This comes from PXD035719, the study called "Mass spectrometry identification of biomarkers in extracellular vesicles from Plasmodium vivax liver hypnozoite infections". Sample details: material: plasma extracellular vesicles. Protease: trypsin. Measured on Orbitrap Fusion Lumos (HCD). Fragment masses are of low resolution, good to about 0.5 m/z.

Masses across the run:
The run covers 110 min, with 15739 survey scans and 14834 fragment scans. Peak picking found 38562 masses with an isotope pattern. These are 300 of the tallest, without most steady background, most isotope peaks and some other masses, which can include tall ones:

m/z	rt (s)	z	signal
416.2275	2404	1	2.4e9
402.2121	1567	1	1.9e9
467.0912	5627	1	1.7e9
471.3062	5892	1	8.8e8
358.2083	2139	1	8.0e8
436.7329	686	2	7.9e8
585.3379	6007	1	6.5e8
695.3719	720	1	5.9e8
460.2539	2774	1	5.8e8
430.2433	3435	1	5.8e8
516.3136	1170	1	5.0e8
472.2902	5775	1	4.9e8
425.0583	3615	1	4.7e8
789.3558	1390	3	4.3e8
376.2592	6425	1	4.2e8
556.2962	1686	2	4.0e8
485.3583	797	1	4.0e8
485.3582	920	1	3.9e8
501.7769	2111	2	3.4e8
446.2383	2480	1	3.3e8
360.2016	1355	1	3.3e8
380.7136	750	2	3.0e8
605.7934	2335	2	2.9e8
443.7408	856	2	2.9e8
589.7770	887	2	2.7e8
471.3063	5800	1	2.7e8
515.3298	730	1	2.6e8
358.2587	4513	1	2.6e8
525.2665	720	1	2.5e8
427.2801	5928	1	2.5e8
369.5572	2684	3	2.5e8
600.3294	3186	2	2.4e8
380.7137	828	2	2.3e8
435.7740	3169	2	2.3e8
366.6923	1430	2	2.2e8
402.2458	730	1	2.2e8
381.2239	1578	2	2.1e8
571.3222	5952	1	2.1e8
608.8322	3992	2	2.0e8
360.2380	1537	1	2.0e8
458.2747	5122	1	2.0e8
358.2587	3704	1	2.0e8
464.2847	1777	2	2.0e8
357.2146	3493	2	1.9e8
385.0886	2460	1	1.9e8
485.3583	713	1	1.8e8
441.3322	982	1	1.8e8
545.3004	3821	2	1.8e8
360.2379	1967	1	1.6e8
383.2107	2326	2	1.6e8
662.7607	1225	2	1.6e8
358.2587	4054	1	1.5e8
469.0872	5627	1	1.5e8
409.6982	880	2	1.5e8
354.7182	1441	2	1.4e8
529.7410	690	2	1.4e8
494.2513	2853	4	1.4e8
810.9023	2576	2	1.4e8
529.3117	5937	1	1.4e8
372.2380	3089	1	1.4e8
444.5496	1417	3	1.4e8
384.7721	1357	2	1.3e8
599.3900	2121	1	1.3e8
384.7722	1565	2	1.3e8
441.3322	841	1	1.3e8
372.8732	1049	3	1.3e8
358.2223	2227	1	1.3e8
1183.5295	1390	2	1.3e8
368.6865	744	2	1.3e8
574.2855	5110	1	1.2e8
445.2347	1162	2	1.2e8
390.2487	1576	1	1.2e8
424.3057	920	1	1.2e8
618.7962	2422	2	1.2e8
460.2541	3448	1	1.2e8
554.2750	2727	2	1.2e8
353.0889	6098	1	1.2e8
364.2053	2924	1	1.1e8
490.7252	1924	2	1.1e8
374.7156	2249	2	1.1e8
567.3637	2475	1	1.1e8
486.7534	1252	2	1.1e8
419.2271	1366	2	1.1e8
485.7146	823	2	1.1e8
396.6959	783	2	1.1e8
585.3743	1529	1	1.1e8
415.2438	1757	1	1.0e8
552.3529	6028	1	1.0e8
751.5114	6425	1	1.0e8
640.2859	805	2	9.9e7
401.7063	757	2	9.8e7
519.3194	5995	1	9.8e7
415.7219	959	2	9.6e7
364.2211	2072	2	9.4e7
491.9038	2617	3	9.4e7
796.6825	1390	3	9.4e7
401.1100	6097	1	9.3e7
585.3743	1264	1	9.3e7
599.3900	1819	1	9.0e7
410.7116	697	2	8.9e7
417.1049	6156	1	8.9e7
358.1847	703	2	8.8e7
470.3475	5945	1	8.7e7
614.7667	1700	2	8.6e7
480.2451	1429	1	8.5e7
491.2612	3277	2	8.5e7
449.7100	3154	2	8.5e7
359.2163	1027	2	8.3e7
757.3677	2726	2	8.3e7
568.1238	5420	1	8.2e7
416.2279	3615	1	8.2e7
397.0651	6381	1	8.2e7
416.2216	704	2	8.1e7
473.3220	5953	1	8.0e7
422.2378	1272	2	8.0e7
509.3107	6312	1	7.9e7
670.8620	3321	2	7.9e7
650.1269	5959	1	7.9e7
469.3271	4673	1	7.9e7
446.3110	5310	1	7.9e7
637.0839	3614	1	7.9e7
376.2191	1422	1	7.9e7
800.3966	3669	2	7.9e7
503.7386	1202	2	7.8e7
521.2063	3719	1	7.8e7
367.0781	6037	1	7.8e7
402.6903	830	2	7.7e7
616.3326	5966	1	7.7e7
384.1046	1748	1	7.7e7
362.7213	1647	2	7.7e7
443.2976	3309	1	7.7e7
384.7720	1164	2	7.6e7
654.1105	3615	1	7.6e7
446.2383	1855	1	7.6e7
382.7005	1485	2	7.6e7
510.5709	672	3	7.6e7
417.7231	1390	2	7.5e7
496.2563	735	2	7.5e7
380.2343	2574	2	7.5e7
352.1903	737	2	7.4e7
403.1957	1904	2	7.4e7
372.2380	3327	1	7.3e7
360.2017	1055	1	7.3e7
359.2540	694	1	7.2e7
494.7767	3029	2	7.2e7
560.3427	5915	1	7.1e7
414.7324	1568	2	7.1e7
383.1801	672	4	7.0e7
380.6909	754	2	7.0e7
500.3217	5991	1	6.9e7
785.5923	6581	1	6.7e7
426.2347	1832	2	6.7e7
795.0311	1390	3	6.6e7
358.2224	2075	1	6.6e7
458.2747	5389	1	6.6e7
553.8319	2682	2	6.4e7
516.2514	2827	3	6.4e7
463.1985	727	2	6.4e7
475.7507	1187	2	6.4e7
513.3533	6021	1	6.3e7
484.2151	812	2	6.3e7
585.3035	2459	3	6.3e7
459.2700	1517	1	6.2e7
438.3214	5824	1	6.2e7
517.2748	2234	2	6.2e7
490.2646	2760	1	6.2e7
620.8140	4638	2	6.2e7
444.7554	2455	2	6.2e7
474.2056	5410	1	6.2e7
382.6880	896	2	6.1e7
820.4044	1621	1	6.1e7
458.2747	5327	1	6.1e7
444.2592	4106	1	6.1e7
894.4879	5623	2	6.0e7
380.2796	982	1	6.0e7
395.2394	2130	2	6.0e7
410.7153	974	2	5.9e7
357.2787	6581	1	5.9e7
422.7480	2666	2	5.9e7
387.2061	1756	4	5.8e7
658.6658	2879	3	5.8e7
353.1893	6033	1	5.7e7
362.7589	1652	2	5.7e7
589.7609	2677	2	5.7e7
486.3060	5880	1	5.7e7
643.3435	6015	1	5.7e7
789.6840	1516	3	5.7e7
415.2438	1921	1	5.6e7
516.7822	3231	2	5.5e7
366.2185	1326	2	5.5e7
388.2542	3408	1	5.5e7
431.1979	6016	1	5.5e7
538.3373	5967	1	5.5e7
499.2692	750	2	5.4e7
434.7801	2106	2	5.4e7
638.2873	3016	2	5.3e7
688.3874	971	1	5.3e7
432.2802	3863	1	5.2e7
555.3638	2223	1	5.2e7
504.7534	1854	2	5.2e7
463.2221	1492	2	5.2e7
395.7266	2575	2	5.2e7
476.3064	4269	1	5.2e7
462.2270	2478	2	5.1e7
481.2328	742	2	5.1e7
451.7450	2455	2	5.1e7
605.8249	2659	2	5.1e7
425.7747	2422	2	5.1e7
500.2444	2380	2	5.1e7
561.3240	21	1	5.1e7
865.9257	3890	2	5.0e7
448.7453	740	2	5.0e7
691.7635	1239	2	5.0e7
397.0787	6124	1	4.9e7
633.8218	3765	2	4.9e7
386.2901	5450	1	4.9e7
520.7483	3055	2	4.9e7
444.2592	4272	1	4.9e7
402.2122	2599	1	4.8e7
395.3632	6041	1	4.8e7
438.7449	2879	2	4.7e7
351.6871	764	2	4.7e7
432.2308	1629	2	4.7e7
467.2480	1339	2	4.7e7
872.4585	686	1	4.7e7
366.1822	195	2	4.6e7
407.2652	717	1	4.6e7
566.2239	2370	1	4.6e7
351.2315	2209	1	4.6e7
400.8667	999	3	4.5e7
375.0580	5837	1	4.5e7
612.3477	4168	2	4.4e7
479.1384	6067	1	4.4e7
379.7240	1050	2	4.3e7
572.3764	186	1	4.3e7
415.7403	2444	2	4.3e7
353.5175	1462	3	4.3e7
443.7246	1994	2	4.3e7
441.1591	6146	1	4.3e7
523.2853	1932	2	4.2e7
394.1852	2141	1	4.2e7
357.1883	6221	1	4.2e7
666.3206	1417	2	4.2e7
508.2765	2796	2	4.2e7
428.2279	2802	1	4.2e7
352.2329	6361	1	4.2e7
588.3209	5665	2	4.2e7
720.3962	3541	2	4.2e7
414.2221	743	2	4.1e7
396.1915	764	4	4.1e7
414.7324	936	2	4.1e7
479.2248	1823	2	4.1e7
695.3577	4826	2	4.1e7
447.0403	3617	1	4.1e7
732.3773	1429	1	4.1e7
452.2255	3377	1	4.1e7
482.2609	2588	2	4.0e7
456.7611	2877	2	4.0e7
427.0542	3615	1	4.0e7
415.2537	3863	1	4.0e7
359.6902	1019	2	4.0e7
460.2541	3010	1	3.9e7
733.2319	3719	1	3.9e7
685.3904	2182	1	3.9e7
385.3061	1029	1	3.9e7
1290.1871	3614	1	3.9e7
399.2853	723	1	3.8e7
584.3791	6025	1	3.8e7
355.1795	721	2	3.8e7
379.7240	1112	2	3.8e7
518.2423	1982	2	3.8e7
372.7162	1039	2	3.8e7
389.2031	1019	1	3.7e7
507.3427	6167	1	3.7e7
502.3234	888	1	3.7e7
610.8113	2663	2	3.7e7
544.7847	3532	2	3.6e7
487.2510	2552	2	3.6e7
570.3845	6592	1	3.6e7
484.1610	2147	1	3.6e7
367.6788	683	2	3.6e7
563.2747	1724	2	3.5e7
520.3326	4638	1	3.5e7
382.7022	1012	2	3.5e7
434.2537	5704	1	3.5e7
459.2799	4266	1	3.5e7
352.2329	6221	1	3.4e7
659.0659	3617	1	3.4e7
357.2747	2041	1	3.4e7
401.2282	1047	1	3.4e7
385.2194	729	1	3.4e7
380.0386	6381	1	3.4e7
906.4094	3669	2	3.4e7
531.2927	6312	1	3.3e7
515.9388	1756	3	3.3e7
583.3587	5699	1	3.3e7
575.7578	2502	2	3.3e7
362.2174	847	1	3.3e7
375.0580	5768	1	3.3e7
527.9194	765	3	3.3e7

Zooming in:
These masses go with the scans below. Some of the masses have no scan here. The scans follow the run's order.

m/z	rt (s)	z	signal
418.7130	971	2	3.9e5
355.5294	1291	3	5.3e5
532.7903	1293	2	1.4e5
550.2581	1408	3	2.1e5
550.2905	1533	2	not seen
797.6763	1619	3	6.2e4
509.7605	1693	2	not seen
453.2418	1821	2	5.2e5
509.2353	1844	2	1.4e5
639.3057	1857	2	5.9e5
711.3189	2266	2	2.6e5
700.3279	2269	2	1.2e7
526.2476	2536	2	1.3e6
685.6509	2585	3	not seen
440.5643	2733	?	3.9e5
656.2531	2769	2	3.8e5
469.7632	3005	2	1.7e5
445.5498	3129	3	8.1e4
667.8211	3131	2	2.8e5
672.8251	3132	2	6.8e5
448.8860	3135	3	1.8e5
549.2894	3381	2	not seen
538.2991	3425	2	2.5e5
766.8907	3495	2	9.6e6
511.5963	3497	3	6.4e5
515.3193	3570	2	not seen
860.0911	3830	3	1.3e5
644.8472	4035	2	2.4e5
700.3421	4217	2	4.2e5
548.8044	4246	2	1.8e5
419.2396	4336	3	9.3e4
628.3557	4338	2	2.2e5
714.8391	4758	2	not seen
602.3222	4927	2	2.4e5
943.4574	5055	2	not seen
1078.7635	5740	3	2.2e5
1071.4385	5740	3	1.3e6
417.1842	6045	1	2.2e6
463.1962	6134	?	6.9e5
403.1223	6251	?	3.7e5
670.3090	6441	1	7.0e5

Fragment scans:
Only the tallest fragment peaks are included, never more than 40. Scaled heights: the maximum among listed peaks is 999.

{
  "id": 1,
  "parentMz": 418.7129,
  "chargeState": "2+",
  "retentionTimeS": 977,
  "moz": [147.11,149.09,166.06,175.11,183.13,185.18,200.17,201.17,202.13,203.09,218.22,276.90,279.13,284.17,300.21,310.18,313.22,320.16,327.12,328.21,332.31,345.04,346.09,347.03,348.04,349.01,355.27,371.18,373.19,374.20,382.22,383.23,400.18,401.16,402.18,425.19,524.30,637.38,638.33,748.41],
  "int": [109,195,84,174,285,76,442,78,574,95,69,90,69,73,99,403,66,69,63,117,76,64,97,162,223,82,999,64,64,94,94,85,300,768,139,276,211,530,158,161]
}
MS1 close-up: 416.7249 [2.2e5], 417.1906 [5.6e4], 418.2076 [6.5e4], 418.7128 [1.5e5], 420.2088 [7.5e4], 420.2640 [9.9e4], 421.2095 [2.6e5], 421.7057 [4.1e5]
Fragment annotation: 147.11 y1 | 310.18 y2 | 425.19 y3 | 524.30 y4 | 637.38 y5 | 200.17 b2 | 313.22 b3 | 748.41 y6-NH3 | 183.13 b2-NH3 | 638.33 y5 isotope
Ranking:
#1 AQLVDM(diox)K (0.90)

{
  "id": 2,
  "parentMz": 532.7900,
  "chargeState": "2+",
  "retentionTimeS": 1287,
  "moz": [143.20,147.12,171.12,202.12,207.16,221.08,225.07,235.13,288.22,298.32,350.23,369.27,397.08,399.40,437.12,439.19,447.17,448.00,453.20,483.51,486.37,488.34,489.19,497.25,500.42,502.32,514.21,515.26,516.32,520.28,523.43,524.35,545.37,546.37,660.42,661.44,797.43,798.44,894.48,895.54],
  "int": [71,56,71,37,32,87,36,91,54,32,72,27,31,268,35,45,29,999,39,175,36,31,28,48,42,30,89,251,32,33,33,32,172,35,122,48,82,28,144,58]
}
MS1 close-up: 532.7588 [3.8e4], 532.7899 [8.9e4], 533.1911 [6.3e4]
Fragment annotation: 147.12 y1 | 545.37 y5 | 660.42 y6 | 797.43 y7 | 399.40 y7^2 | 894.48 y8 | 448.00 y8^2 | 483.51 y9^2 | 171.12 b2 | 520.28 b5 | 502.32 b5-H2O | 143.20 a2 | 546.37 y5 isotope | 661.44 y6 isotope | 798.44 y7 isotope | 895.54 y8 isotope
Ranking:
#1 VAPHDPTSLK (0.99)

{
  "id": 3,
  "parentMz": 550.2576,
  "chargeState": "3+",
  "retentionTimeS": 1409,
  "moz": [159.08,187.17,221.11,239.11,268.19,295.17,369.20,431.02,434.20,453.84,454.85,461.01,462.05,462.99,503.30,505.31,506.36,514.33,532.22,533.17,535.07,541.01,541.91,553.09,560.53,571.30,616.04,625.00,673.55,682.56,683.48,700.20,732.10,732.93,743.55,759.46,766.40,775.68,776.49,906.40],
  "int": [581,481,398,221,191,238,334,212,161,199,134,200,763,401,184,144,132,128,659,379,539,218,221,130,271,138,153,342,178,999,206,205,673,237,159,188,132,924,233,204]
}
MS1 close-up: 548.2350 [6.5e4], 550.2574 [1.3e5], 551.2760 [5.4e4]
Fragment annotation: 434.20 y4 | 571.30 y5 | 759.46 y7 | 906.40 y8 | 453.84 y8^2 | 503.30 y9^2 | 560.53 y10^2 | 625.00 y11^2 | 682.56 y12^2 | 732.10 y13^2 | 775.68 y14^2 | 187.17 b2 | 743.55 b7 | 766.40 y14-H2O^2 | 268.19 b3-H2O | 159.08 a2
Ranking:
#1 VSVDENVM(ox)STHSTAR (0.99)

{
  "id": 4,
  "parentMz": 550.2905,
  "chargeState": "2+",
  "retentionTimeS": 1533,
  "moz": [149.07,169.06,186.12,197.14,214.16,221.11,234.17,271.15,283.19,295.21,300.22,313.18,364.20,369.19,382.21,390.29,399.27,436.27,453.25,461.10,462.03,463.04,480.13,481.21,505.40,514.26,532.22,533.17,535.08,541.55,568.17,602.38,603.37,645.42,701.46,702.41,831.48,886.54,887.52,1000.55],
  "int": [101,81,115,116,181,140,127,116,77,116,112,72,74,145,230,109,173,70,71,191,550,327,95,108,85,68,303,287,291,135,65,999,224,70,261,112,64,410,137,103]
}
Fragment annotation: 234.17 y2 | 390.29 y4 | 505.40 y5 | 602.38 y6 | 701.46 y7 | 886.54 y9 | 1000.55 y10 | 214.16 b2 | 271.15 b3 | 399.27 b4 | 197.14 b2-NH3 | 382.21 b4-NH3 | 481.21 b5-NH3 | 186.12 a2 | 541.55 precursor-H2O^2 | 603.37 y6 isotope | 702.41 y7 isotope | 887.52 y9 isotope
Ranking:
#1 VNGQVPDGVSK (0.99)

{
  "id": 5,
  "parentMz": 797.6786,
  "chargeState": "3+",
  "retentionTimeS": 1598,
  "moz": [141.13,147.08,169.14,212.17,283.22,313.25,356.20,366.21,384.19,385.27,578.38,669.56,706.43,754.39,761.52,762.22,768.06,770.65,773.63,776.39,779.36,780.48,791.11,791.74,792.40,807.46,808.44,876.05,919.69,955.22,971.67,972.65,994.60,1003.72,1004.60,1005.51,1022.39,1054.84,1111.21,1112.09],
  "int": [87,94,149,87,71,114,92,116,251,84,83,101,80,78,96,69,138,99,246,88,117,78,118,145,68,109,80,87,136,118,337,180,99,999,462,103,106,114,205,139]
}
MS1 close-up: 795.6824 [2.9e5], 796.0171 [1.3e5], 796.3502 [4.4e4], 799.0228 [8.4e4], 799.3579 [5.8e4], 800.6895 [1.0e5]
Fragment annotation: -
Ranking: no peptide assigned

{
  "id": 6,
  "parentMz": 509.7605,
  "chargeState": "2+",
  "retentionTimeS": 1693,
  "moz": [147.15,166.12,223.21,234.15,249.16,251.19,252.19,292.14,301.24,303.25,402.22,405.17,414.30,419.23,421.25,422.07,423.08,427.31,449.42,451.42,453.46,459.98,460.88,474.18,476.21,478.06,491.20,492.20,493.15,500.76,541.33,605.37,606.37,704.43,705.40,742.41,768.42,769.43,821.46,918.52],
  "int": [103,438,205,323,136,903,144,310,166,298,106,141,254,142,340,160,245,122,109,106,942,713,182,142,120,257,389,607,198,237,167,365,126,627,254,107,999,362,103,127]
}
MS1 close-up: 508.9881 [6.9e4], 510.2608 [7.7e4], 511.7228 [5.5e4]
Fragment annotation: 419.23 y3 | 605.37 y5 | 303.25 y5^2 | 768.42 y6 | 453.46 y7^2 | 251.19 b2 | 414.30 b3 | 402.22 y3-NH3 | 223.21 a2 | 500.76 precursor-H2O^2 | 606.37 y5 isotope | 769.43 y6 isotope
Ranking:
#1 IHYSVPM(ox)R (0.90)
#2 IHYSVP(ox)MR (0.05)
Same sequence; the site is what is uncertain.

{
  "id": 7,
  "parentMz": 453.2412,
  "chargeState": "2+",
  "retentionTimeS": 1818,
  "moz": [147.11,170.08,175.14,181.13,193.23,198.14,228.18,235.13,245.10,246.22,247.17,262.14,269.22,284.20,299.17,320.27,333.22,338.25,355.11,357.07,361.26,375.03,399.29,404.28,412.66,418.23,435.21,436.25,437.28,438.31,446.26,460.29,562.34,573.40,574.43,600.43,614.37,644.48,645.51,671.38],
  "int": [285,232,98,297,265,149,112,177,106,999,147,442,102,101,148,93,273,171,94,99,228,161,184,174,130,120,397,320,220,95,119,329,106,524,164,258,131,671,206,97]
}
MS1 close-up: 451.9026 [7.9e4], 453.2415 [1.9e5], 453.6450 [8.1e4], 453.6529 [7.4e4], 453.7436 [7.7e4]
Fragment annotation: 147.11 y1 | 246.22 y2 | 361.26 y3 | 460.29 y4 | 573.40 y5 | 644.48 y6 | 262.14 b2 | 333.22 b3 | 446.26 b4 | 228.18 y2-H2O | 245.10 b2-NH3 | 574.43 y5 isotope | 645.51 y6 isotope
Ranking:
#1 NM(ox)AIVDVK (0.99)

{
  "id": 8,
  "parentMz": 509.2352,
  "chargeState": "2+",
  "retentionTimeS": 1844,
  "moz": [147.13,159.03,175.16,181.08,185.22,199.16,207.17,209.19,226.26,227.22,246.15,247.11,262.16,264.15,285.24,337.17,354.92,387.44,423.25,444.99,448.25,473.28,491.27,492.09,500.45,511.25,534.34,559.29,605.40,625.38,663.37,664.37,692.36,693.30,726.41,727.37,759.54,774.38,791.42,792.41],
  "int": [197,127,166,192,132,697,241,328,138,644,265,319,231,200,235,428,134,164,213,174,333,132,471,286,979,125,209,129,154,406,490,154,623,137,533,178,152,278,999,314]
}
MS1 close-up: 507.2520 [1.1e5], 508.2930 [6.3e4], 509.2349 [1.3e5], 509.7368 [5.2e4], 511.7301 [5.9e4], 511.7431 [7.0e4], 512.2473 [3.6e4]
Fragment annotation: 147.13 y1 | 262.16 y2 | 448.25 y3 | 663.37 y5 | 791.42 y6 | 444.99 y7^2 | 227.22 b2 | 559.29 y4-NH3 | 774.38 y6-NH3 | 209.19 b2-H2O | 337.17 b3-H2O | 199.16 a2 | 500.45 precursor-H2O^2 | 159.03 imm W | 664.37 y5 isotope | 792.41 y6 isotope
Ranking:
#1 EPQSQWDK (0.99)

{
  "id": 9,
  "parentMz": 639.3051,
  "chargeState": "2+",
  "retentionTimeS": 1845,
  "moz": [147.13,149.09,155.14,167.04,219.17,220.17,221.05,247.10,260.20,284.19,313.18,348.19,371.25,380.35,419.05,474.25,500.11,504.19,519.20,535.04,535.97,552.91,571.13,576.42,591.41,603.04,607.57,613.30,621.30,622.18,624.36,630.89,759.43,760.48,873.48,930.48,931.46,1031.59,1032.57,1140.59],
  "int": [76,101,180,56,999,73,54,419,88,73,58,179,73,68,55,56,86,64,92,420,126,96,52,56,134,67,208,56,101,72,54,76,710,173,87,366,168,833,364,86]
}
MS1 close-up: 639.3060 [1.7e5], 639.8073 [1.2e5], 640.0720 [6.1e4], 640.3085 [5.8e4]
Fragment annotation: 147.13 y1 | 260.20 y2 | 504.19 y4 | 591.41 y5 | 759.43 y7 | 380.35 y7^2 | 873.48 y8 | 930.48 y9 | 1031.59 y10 | 247.10 b2 | 348.19 b3 | 519.20 b5 | 219.17 a2 | 760.48 y7 isotope | 931.46 y9 isotope | 1032.57 y10 isotope
Ranking:
#1 M(ox)VTGNPASDEIK (0.99)

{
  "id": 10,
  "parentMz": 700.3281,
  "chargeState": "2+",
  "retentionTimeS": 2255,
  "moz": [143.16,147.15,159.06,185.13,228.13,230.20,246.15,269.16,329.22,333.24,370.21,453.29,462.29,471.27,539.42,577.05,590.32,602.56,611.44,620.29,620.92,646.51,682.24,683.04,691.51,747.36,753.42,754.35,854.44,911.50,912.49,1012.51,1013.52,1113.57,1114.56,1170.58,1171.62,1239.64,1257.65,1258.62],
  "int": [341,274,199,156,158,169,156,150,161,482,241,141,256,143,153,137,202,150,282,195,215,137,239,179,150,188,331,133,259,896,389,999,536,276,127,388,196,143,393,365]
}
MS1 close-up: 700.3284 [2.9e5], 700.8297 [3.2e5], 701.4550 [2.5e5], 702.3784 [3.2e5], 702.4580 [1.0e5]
Fragment annotation: 147.15 y1 | 333.24 y2 | 462.29 y3 | 590.32 y4 | 753.42 y5 | 854.44 y6 | 911.50 y7 | 1012.51 y8 | 1113.57 y9 | 1170.58 y10 | 1257.65 y11 | 143.16 b2 | 230.20 b3 | 577.05 y10-H2O^2 | 1239.64 y11-H2O | 620.29 y11-H2O^2 | 269.16 b4-H2O | 370.21 b5-H2O | 471.27 b6-H2O | 691.51 precursor-H2O^2 | 159.06 imm W | 754.35 y5 isotope | 912.49 y7 isotope | 1013.52 y8 isotope | 1114.56 y9 isotope | 1171.62 y10 isotope | 1258.62 y11 isotope
Ranking:
#1 AASGTTGTYQEWK (0.99)

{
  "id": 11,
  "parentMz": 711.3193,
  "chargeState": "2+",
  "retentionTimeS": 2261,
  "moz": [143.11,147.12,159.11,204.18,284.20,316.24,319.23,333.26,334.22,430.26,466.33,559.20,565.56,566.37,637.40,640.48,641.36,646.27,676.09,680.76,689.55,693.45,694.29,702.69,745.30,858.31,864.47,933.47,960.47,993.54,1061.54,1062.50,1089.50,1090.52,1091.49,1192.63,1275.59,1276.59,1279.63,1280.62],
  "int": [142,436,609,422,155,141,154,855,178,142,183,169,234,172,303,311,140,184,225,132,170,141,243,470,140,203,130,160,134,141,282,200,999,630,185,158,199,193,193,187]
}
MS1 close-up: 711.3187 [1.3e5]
Relative to scan 10, this peptide measures about 21.98 Da heavier. The peaks in common include scan 10's b2, y1 and y2. Moved by the same mass: scan 10's y7 to 933.47, y10 to 1192.63, y11 to 1279.63.
Fragment annotation: 147.12 y1 | 333.26 y2 | 933.47 y7 | 1192.63 y10 | 1279.63 y11 | 640.48 y11^2 | 676.09 y12^2 | 143.11 b2 | 1089.50 b11 | 1275.59 b12 | 316.24 y2-NH3 | 466.33 y3-H2O | 1061.54 a11 | 702.69 precursor-H2O^2 | 159.11 imm W | 1090.52 b11 isotope | 1276.59 b12 isotope | 1280.62 y11 isotope
Ranking:
#1 AASGTTGTYQEWK + a sodium ion in place of a proton (+21.982 Da) (site open) (0.90)

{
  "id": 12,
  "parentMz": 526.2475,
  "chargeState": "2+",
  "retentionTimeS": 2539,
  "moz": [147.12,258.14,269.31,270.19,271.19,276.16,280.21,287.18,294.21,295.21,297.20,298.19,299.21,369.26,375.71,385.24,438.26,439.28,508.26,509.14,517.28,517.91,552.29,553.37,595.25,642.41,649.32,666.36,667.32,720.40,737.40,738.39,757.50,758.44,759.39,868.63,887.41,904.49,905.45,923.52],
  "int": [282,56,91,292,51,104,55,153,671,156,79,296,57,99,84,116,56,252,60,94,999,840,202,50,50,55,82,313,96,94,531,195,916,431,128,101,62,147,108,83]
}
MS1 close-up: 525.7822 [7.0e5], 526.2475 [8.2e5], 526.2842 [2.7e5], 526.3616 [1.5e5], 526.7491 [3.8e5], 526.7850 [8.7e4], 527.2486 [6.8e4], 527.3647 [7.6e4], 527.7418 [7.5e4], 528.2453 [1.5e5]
Fragment annotation: 147.12 y1 | 276.16 y2 | 439.28 y3 | 552.29 y4 | 666.36 y5 | 737.40 y6 | 923.52 y7 | 258.14 y2-H2O | 649.32 y5-NH3 | 720.40 y6-NH3 | 297.20 b2-H2O | 298.19 b2-NH3 | 595.25 b5-H2O | 887.41 b7-H2O | 287.18 a2 | 369.26 b3-NH3 or y6^2 | 517.28 precursor-H2O^2 | 553.37 y4 isotope | 667.32 y5 isotope | 738.39 y6 isotope
Ranking:
#1 QWANLM(diox)EK (0.90)

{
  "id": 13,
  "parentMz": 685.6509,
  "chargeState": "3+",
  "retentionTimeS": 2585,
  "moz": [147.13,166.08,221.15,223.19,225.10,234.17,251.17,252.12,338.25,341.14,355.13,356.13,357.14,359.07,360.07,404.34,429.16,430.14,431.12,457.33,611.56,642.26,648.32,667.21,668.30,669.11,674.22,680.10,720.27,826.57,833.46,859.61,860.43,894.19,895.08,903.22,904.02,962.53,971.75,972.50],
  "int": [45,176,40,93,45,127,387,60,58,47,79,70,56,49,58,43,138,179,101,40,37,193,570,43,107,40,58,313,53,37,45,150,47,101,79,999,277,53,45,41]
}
Fragment annotation: 147.13 y1 | 404.34 y3 | 720.27 y6 | 833.46 y7 | 859.61 y15^2 | 903.22 y16^2 | 971.75 y17^2 | 648.32 y17^3 | 251.17 b2 | 338.25 b3 | 668.30 b12^2 | 894.19 y16-H2O^2 | 962.53 y17-H2O^2 | 234.17 b2-NH3 | 223.19 a2 | 680.10 precursor-H2O^3
Ranking:
#1 IHSGSFQSQVELSNDQEK with a sodium ion in place of a proton (+21.982 Da); the site is not settled (0.40)
#2 none of these (0.60)

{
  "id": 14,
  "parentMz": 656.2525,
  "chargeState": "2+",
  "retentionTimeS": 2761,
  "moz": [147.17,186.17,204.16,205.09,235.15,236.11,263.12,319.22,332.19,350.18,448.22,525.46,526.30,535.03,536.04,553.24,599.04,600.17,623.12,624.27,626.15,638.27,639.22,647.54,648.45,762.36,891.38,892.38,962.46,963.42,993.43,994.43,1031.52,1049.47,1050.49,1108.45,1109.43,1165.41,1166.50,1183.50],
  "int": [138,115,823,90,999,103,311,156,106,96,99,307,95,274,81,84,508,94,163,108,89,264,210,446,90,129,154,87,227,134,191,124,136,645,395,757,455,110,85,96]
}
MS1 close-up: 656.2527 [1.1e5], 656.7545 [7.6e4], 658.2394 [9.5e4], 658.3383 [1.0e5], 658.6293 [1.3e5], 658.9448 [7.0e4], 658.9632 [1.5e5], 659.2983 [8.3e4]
Fragment annotation: 147.17 y1 | 204.16 y2 | 319.22 y3 | 448.22 y4 | 762.36 y6 | 891.38 y7 | 962.46 y8 | 1049.47 y9 | 525.46 y9^2 | 599.04 y10^2 | 263.12 b2 | 350.18 b3 | 993.43 b8 | 1108.45 b9 | 1165.41 b10 | 186.17 y2-H2O | 1031.52 y9-H2O | 332.19 b3-H2O | 235.15 a2 | 647.54 precursor-H2O^2 | 892.38 y7 isotope | 963.42 y8 isotope | 994.43 b8 isotope | 1050.49 y9 isotope | 1109.43 b9 isotope | 1166.50 b10 isotope
Ranking:
#1 DFSAEYEEDGK with a sodium ion in place of a proton (+21.982 Da); the site is not settled (0.90)

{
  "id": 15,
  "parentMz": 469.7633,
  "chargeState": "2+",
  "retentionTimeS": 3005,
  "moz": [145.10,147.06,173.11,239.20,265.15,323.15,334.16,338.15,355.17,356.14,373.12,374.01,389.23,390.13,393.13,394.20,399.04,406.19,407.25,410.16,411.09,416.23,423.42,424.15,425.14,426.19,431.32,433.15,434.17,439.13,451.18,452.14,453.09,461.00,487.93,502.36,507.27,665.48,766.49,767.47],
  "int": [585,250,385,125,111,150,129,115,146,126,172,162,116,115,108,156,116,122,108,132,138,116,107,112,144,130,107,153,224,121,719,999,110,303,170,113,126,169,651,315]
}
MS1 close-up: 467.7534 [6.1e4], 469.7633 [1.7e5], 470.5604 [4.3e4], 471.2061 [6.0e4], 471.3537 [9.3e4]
Fragment annotation: 147.06 y1 | 373.12 y3 | 502.36 y4 | 665.48 y5 | 766.49 y6 | 173.11 b2 | 145.10 a2 | 461.00 precursor-H2O^2 | 767.47 y6 isotope
Ranking:
#1 TATYELLK (0.99)

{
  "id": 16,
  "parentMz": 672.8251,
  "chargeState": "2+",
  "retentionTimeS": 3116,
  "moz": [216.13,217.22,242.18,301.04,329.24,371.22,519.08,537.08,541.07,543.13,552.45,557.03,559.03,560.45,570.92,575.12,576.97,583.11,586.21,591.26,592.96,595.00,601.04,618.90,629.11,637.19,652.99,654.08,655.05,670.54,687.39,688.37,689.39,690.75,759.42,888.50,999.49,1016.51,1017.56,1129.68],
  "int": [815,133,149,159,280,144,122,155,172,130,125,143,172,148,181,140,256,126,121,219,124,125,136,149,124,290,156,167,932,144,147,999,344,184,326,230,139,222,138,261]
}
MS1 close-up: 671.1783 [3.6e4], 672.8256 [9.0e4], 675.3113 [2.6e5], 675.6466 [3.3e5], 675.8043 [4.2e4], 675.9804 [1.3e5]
Fragment annotation: 591.26 y4 | 688.37 y5 | 759.42 y6 | 888.50 y7 | 1016.51 y8 | 1129.68 y9 | 216.13 b2 | 329.24 b3 | 586.21 b5 | 999.49 y8-NH3 | 689.39 y5 isotope | 1017.56 y8 isotope
Ranking:
#1 SQLQEAPPEW(diox)K (0.85)
#2 none of these (0.15)

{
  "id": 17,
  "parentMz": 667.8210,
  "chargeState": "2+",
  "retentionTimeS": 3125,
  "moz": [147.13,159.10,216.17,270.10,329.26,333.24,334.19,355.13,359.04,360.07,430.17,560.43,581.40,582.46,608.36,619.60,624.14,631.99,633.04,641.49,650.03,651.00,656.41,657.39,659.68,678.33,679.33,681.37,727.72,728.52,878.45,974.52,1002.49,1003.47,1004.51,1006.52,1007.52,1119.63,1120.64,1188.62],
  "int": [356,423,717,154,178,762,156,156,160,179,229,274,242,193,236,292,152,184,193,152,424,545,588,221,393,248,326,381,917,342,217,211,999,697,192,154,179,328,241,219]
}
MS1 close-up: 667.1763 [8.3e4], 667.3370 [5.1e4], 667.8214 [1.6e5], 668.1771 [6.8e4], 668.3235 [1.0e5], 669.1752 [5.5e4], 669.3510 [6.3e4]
Against scan 16, the neutral mass is about 10.01 Da lighter. Shared peaks include scan 16's b2 and b3. Moved by the same mass: scan 16's y4 to 581.40, y5 to 678.33, y7 to 878.45, y8 to 1006.52, y9 to 1119.63.
Fragment annotation: 147.13 y1 | 333.24 y2 | 581.40 y4 | 678.33 y5 | 878.45 y7 | 1006.52 y8 | 1119.63 y9 | 560.43 y9^2 | 216.17 b2 | 329.26 b3 | 657.39 b6 | 1002.49 b9 | 1188.62 b10 | 974.52 a9 | 659.68 precursor-NH3^2 | 159.10 imm W | 1003.47 b9 isotope | 1120.64 y9 isotope
Ranking:
#1 SQLQEAPPEWK with a sodium ion in place of a proton (+21.982 Da); the site is not settled (0.90)

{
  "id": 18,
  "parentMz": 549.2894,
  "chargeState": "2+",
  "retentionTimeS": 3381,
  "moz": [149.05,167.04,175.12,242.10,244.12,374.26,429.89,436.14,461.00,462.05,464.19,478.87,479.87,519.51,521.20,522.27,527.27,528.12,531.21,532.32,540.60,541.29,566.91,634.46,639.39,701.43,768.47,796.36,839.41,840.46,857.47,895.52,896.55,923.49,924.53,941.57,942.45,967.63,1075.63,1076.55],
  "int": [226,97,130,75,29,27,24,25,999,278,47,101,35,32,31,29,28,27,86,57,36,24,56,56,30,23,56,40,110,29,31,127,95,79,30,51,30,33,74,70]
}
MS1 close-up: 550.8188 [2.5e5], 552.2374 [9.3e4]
Fragment annotation: 175.12 y1 | 374.26 y3 | 521.20 y4 | 634.46 y5 | 242.10 b2 | 464.19 b4 | 923.49 b8 | 768.47 y6-NH3 | 839.41 y7-NH3 | 895.52 a8 | 840.46 y7-NH3 isotope | 924.53 b8 isotope
Ranking:
#1 LQAEIFQAR with a sodium ion in place of a proton (+21.982 Da) (unlocalised) (0.40)
#2 none of these (0.60)

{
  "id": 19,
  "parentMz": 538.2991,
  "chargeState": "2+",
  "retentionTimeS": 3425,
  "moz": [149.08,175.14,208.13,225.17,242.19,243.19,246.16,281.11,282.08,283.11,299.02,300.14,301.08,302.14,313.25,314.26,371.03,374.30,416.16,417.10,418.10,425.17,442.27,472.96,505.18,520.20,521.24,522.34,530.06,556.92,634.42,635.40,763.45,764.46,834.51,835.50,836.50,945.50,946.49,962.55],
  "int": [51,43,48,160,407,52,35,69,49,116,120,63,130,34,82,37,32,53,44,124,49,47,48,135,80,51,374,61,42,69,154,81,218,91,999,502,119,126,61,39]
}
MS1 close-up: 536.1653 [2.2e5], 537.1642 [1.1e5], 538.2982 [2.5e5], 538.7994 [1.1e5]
Fragment annotation: 175.14 y1 | 246.16 y2 | 374.30 y3 | 521.24 y4 | 634.42 y5 | 763.45 y6 | 834.51 y7 | 962.55 y8 | 242.19 b2 | 313.25 b3 | 442.27 b4 | 945.50 y8-NH3 | 472.96 y8-H2O^2 | 225.17 b2-NH3 | 425.17 b4-NH3 | 522.34 y4 isotope | 635.40 y5 isotope | 764.46 y6 isotope | 835.50 y7 isotope | 946.49 y8-NH3 isotope
Ranking:
#1 LQAEIFQAR (0.99)

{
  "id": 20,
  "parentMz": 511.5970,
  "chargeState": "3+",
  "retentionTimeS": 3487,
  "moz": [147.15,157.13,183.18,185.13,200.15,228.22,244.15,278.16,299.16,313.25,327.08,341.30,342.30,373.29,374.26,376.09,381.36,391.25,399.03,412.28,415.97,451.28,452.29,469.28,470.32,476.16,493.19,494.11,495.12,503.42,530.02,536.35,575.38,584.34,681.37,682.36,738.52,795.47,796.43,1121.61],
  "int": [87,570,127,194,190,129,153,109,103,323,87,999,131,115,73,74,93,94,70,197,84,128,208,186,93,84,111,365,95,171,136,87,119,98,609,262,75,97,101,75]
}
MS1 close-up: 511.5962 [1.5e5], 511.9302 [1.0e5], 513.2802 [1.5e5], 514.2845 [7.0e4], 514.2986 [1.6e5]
Fragment annotation: 147.15 y1 | 244.15 y2 | 469.28 y4 | 584.34 y5 | 681.37 y6 | 795.47 y7 | 1121.61 y9 | 185.13 b2 | 313.25 b3 | 412.28 b4 | 575.38 b5 | 738.52 b6 | 451.28 y4-H2O | 452.29 y4-NH3 | 157.13 a2 | 341.30 y3 or y6^2 | 682.36 y6 isotope
Ranking:
#1 AIQVYYNPDQPPK (0.99)

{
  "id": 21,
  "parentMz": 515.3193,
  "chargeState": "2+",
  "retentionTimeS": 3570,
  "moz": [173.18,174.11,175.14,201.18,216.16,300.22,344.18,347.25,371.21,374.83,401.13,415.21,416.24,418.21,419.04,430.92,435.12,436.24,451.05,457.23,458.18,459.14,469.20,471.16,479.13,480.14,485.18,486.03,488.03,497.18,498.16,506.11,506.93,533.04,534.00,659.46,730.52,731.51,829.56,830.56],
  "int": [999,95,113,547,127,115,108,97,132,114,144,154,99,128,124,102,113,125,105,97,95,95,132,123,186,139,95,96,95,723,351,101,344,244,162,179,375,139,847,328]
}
Fragment annotation: 347.25 y3 | 418.21 y4 | 659.46 y6 | 730.52 y7 | 829.56 y8 | 201.18 b2 | 300.22 b3 | 371.21 b4 | 216.16 y2-H2O | 173.18 a2 | 731.51 y7 isotope | 830.56 y8 isotope
Ranking:
#1 TVVALQALSK (0.99)

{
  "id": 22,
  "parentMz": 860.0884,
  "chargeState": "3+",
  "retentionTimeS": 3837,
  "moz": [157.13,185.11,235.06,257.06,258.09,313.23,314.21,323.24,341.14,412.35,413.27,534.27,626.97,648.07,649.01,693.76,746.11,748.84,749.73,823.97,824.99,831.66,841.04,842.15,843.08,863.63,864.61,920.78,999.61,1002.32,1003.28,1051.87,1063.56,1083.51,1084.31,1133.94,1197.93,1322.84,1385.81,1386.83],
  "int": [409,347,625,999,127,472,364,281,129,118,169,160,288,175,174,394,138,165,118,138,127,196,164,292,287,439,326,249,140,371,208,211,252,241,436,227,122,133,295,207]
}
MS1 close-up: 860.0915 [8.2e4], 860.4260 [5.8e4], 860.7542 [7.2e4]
Fragment annotation: 534.27 y5 | 1063.56 y10 | 1385.81 y13 | 693.76 y13^2 | 863.63 y16^2 | 920.78 y17^2 | 1002.32 y18^2 | 1084.31 y19^2 | 1133.94 y20^2 | 1197.93 y21^2 | 185.11 b2 | 313.23 b3 | 412.35 b4 | 257.06 y2-H2O | 157.13 a2 | 1386.83 y13 isotope
Ranking:
#1 AIQVYYN(deam)PDQPPKPGM(ox)IDSATQK (0.45)
#2 AIQVYYNPDQ(deam)PPKPGM(ox)IDSATQK (0.20)
#3 AIQVYYNPDQ(deam)PPKP(ox)GMIDSATQK (0.15)
#4 none of these (0.20)
Same sequence; the site is what is uncertain.

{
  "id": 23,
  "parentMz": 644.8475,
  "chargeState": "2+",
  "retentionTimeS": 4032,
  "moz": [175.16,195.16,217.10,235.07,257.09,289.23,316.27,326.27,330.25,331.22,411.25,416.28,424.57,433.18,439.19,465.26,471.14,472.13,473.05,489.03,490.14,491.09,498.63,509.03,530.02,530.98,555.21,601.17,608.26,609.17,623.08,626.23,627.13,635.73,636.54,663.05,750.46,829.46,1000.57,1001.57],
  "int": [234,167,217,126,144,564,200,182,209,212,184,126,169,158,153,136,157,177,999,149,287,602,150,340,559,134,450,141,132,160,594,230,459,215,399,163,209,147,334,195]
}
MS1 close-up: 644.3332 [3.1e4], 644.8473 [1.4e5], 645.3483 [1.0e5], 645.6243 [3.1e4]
Fragment annotation: 175.16 y1 | 289.23 y2 | 530.02 y9^2 | 330.25 b3 | 750.46 b7 | 1000.57 b9 | 829.46 y7-NH3 | 635.73 precursor-H2O^2 | 1001.57 b9 isotope
Ranking:
#1 TEVIPPLVENR and a sodium ion in place of a proton (+21.982 Da), position not fixed by the fragments (0.90)

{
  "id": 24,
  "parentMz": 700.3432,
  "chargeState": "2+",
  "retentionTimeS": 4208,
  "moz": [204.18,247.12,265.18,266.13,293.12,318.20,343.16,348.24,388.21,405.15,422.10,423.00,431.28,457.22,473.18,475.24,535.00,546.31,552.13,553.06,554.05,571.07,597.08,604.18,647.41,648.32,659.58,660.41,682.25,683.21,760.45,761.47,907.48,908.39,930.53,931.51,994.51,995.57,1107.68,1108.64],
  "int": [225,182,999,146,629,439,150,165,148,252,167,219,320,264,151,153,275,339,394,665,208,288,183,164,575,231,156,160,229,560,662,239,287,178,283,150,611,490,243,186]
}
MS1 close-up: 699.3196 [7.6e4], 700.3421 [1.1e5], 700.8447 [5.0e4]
Fragment annotation: 204.18 y2 | 318.20 y3 | 431.28 y4 | 546.31 y5 | 647.41 y6 | 760.45 y7 | 907.48 y8 | 994.51 y9 | 1107.68 y10 | 293.12 b2 | 388.21 b3-H2O | 475.24 b4-H2O | 265.18 a2 | 648.32 y6 isotope | 761.47 y7 isotope | 908.39 y8 isotope | 995.57 y9 isotope | 1108.64 y10 isotope
Ranking:
#1 EYLSM(ox)LTDINGK (0.99)

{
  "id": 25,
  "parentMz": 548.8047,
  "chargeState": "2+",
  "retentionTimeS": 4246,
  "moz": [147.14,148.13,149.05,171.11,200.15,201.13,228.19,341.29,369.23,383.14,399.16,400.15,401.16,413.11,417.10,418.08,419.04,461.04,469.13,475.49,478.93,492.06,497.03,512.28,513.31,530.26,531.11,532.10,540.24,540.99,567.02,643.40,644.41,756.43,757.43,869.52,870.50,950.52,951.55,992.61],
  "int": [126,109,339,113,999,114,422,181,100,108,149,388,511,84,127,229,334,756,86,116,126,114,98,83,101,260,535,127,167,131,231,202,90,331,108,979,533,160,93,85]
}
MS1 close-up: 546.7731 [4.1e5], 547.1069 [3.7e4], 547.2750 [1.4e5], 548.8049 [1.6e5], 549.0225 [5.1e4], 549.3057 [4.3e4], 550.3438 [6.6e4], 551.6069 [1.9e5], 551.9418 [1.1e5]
Fragment annotation: 147.14 y1 | 643.40 y5 | 756.43 y6 | 869.52 y7 | 492.06 y8^2 | 228.19 b2 | 341.29 b3 | 950.52 b8 | 200.15 a2 | 644.41 y5 isotope | 757.43 y6 isotope | 870.50 y7 isotope | 951.55 b8 isotope
Ranking:
#1 NIILPVYDK, carrying a sodium ion in place of a proton (+21.982 Da) at an undetermined site (0.90)

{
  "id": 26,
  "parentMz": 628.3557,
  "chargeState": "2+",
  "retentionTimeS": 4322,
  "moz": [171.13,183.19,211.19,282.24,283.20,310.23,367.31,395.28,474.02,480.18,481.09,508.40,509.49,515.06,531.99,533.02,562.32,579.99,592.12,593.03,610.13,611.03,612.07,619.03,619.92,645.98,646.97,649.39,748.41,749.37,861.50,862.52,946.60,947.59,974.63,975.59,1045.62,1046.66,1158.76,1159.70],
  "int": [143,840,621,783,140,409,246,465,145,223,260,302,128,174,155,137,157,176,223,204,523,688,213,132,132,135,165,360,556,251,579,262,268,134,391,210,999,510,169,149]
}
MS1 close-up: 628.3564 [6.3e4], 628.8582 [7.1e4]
Fragment annotation: 310.23 y2 | 562.32 y4 | 649.39 y5 | 748.41 y6 | 861.50 y7 | 974.63 y8 | 1045.62 y9 | 1158.76 y10 | 579.99 y10^2 | 211.19 b2 | 282.24 b3 | 395.28 b4 | 508.40 b5 | 946.60 b9 | 474.02 b9^2 | 183.19 a2 | 367.31 a4 | 509.49 b5 isotope | 749.37 y6 isotope | 862.52 y7 isotope | 947.59 b9 isotope | 975.59 y8 isotope | 1046.66 y9 isotope | 1159.70 y10 isotope
Ranking:
#1 PLALIVSHDYK (0.99)

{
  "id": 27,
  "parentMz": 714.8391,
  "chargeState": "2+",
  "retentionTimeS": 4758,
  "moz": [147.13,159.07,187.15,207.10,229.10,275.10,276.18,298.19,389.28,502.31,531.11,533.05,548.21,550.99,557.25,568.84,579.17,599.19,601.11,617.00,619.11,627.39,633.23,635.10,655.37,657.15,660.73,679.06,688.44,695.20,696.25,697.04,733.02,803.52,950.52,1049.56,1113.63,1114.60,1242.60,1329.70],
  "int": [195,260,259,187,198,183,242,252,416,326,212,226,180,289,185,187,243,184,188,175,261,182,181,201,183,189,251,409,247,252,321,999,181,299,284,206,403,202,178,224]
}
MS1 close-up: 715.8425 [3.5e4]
Fragment annotation: 147.13 y1 | 276.18 y2 | 389.28 y3 | 502.31 y4 | 688.44 y5 | 803.52 y6 | 950.52 y7 | 1113.63 y8 | 557.25 y8^2 | 1242.60 y9 | 1329.70 y10 | 187.15 b2 | 298.19 b3-H2O | 1114.60 y8 isotope
Ranking:
#1 VSEYM(ox)DWILEK (0.99)

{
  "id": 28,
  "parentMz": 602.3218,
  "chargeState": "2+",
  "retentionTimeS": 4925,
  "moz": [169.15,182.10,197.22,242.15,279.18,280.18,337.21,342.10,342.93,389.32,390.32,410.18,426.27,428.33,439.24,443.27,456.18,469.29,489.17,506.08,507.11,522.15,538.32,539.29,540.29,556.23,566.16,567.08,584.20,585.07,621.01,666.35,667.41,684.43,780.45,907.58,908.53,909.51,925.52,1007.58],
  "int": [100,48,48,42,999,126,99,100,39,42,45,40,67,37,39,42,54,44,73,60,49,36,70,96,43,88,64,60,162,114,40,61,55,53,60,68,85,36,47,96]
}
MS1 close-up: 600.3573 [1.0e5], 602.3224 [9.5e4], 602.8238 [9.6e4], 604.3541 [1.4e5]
Fragment annotation: 489.17 y4 | 1007.58 y9 | 197.22 b2 | 469.29 b5 | 925.52 b9-H2O | 169.15 a2
Ranking:
#1 PVGNTVFDLNK (0.40)
#2 none of these (0.60)

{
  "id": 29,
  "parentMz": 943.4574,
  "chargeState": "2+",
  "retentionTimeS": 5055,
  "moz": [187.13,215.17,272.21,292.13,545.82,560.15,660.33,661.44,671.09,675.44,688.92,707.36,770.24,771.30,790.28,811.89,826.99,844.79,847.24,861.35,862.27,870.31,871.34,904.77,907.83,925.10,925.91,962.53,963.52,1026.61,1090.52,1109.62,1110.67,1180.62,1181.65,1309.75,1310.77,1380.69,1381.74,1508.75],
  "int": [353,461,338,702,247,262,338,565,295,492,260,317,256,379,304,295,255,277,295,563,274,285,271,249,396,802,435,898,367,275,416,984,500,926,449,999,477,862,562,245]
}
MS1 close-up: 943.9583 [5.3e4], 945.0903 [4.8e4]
Fragment annotation: 272.21 y2 | 675.44 y5 | 790.28 y6 | 861.35 y7 | 962.53 y8 | 1109.62 y9 | 1180.62 y10 | 1309.75 y11 | 1380.69 y12 | 1508.75 y13 | 215.17 b2 | 187.13 a2 | 862.27 y7 isotope | 963.52 y8 isotope | 1110.67 y9 isotope | 1181.65 y10 isotope | 1310.77 y11 isotope | 1381.74 y12 isotope
Ranking:
#1 TLYQAEAFTADFQQPR (0.99)

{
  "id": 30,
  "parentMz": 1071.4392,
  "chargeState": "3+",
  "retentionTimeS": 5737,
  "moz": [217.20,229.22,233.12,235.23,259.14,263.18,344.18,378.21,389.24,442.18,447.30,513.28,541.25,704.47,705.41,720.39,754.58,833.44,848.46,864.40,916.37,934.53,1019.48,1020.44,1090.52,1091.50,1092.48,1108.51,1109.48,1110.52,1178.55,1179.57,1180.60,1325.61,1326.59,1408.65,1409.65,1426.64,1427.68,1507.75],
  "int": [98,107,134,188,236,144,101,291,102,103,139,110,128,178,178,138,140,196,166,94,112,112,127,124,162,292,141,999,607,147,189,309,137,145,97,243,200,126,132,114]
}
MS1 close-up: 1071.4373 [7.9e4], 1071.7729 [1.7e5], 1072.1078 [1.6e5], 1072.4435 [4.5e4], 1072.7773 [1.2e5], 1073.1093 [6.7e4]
Fragment annotation: 389.24 y4 | 864.40 y9 | 1108.51 y11 | 1179.57 y12 | 263.18 b2 | 378.21 b3 | 541.25 b4 | 704.47 b5 | 833.44 b6 | 934.53 b7 | 1178.55 b9 | 1325.61 b10 | 1426.64 b11 | 1090.52 y11-H2O | 1091.50 y11-NH3 | 916.37 b7-H2O | 1408.65 b11-H2O | 1507.75 b12-H2O | 235.23 a2 | 513.28 a4 | 1092.48 y11-NH3 isotope | 1109.48 y11 isotope | 1180.60 y12 isotope | 1326.59 b10 isotope | 1409.65 b11-H2O isotope | 1427.68 b11 isotope
Ranking:
#1 VYDYYETDEFTVEEYSAPFSDGSEQGNA (0.90)

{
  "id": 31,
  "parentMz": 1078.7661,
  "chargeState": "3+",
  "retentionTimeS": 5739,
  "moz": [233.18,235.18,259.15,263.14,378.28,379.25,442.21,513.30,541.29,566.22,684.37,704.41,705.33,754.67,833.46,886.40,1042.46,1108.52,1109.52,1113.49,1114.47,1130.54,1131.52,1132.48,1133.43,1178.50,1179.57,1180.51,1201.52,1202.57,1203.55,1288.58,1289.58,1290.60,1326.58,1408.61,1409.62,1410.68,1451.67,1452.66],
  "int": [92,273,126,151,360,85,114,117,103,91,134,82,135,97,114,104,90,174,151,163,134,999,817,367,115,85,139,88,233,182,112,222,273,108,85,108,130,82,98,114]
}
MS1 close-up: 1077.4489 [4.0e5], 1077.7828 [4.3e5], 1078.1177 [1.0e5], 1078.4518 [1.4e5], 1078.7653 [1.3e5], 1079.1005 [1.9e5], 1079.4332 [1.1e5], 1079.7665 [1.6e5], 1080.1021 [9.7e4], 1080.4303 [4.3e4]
Fragment annotation: 886.40 y9 | 1130.54 y11 | 1201.52 y12 | 1288.58 y13 | 1451.67 y14 | 263.14 b2 | 378.28 b3 | 541.29 b4 | 704.41 b5 | 833.46 b6 | 1178.50 b9 | 1113.49 y11-NH3 | 1408.61 b11-H2O | 235.18 a2 | 513.30 a4 | 379.25 b3 isotope | 1114.47 y11-NH3 isotope | 1131.52 y11 isotope | 1202.57 y12 isotope
Ranking:
#1 VYDYYETDEFTVEEYSAPFSDGSEQGNA and a sodium ion in place of a proton (+21.982 Da), position not fixed by the fragments (0.40)
#2 none of these (0.60)

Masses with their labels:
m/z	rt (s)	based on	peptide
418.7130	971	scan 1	AQLVDM(diox)K
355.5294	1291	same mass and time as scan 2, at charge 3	VAPHDPTSLK
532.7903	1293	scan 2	VAPHDPTSLK
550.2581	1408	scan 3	VSVDENVM(ox)STHSTAR
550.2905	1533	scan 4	VNGQVPDGVSK
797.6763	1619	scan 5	unassigned
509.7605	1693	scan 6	IHYSVPM(ox)R (site uncertain)
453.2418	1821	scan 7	NM(ox)AIVDVK
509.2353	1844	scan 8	EPQSQWDK
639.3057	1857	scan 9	M(ox)VTGNPASDEIK
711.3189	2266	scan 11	AASGTTGTYQEWK + a sodium ion in place of a proton (+21.982 Da) (site open)
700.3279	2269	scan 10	AASGTTGTYQEWK
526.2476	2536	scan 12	QWANLM(diox)EK
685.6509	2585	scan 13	IHSGSFQSQVELSNDQEK plus a sodium ion in place of a proton (+21.982 Da), site not determined (only a guess)
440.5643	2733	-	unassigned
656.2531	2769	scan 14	DFSAEYEEDGK, carrying a sodium ion in place of a proton (+21.982 Da) at an undetermined site
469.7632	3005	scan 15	TATYELLK
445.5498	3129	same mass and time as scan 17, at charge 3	SQLQEAPPEWK, carrying a sodium ion in place of a proton (+21.982 Da) at an undetermined site
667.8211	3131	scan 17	SQLQEAPPEWK + a sodium ion in place of a proton (+21.982 Da) (site open)
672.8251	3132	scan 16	SQLQEAPPEW(diox)K
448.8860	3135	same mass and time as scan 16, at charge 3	SQLQEAPPEW(diox)K
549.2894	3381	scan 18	LQAEIFQAR and a sodium ion in place of a proton (+21.982 Da), position not fixed by the fragments (only a guess)
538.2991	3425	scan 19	LQAEIFQAR
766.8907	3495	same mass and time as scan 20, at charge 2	AIQVYYNPDQPPK
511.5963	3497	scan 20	AIQVYYNPDQPPK
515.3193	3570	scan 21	TVVALQALSK
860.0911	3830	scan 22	AIQVYYN(deam)PDQPPKPGM(ox)IDSATQK (only a guess)
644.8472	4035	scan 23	TEVIPPLVENR with a sodium ion in place of a proton (+21.982 Da) (unlocalised)
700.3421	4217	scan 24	EYLSM(ox)LTDINGK
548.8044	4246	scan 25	NIILPVYDK and a sodium ion in place of a proton (+21.982 Da), position not fixed by the fragments
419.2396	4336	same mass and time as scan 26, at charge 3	PLALIVSHDYK
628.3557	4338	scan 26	PLALIVSHDYK
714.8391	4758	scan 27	VSEYM(ox)DWILEK
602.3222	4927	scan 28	PVGNTVFDLNK (only a guess)
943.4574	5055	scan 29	TLYQAEAFTADFQQPR
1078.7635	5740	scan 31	VYDYYETDEFTVEEYSAPFSDGSEQGNA + a sodium ion in place of a proton (+21.982 Da) (site open) (only a guess)
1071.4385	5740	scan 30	VYDYYETDEFTVEEYSAPFSDGSEQGNA
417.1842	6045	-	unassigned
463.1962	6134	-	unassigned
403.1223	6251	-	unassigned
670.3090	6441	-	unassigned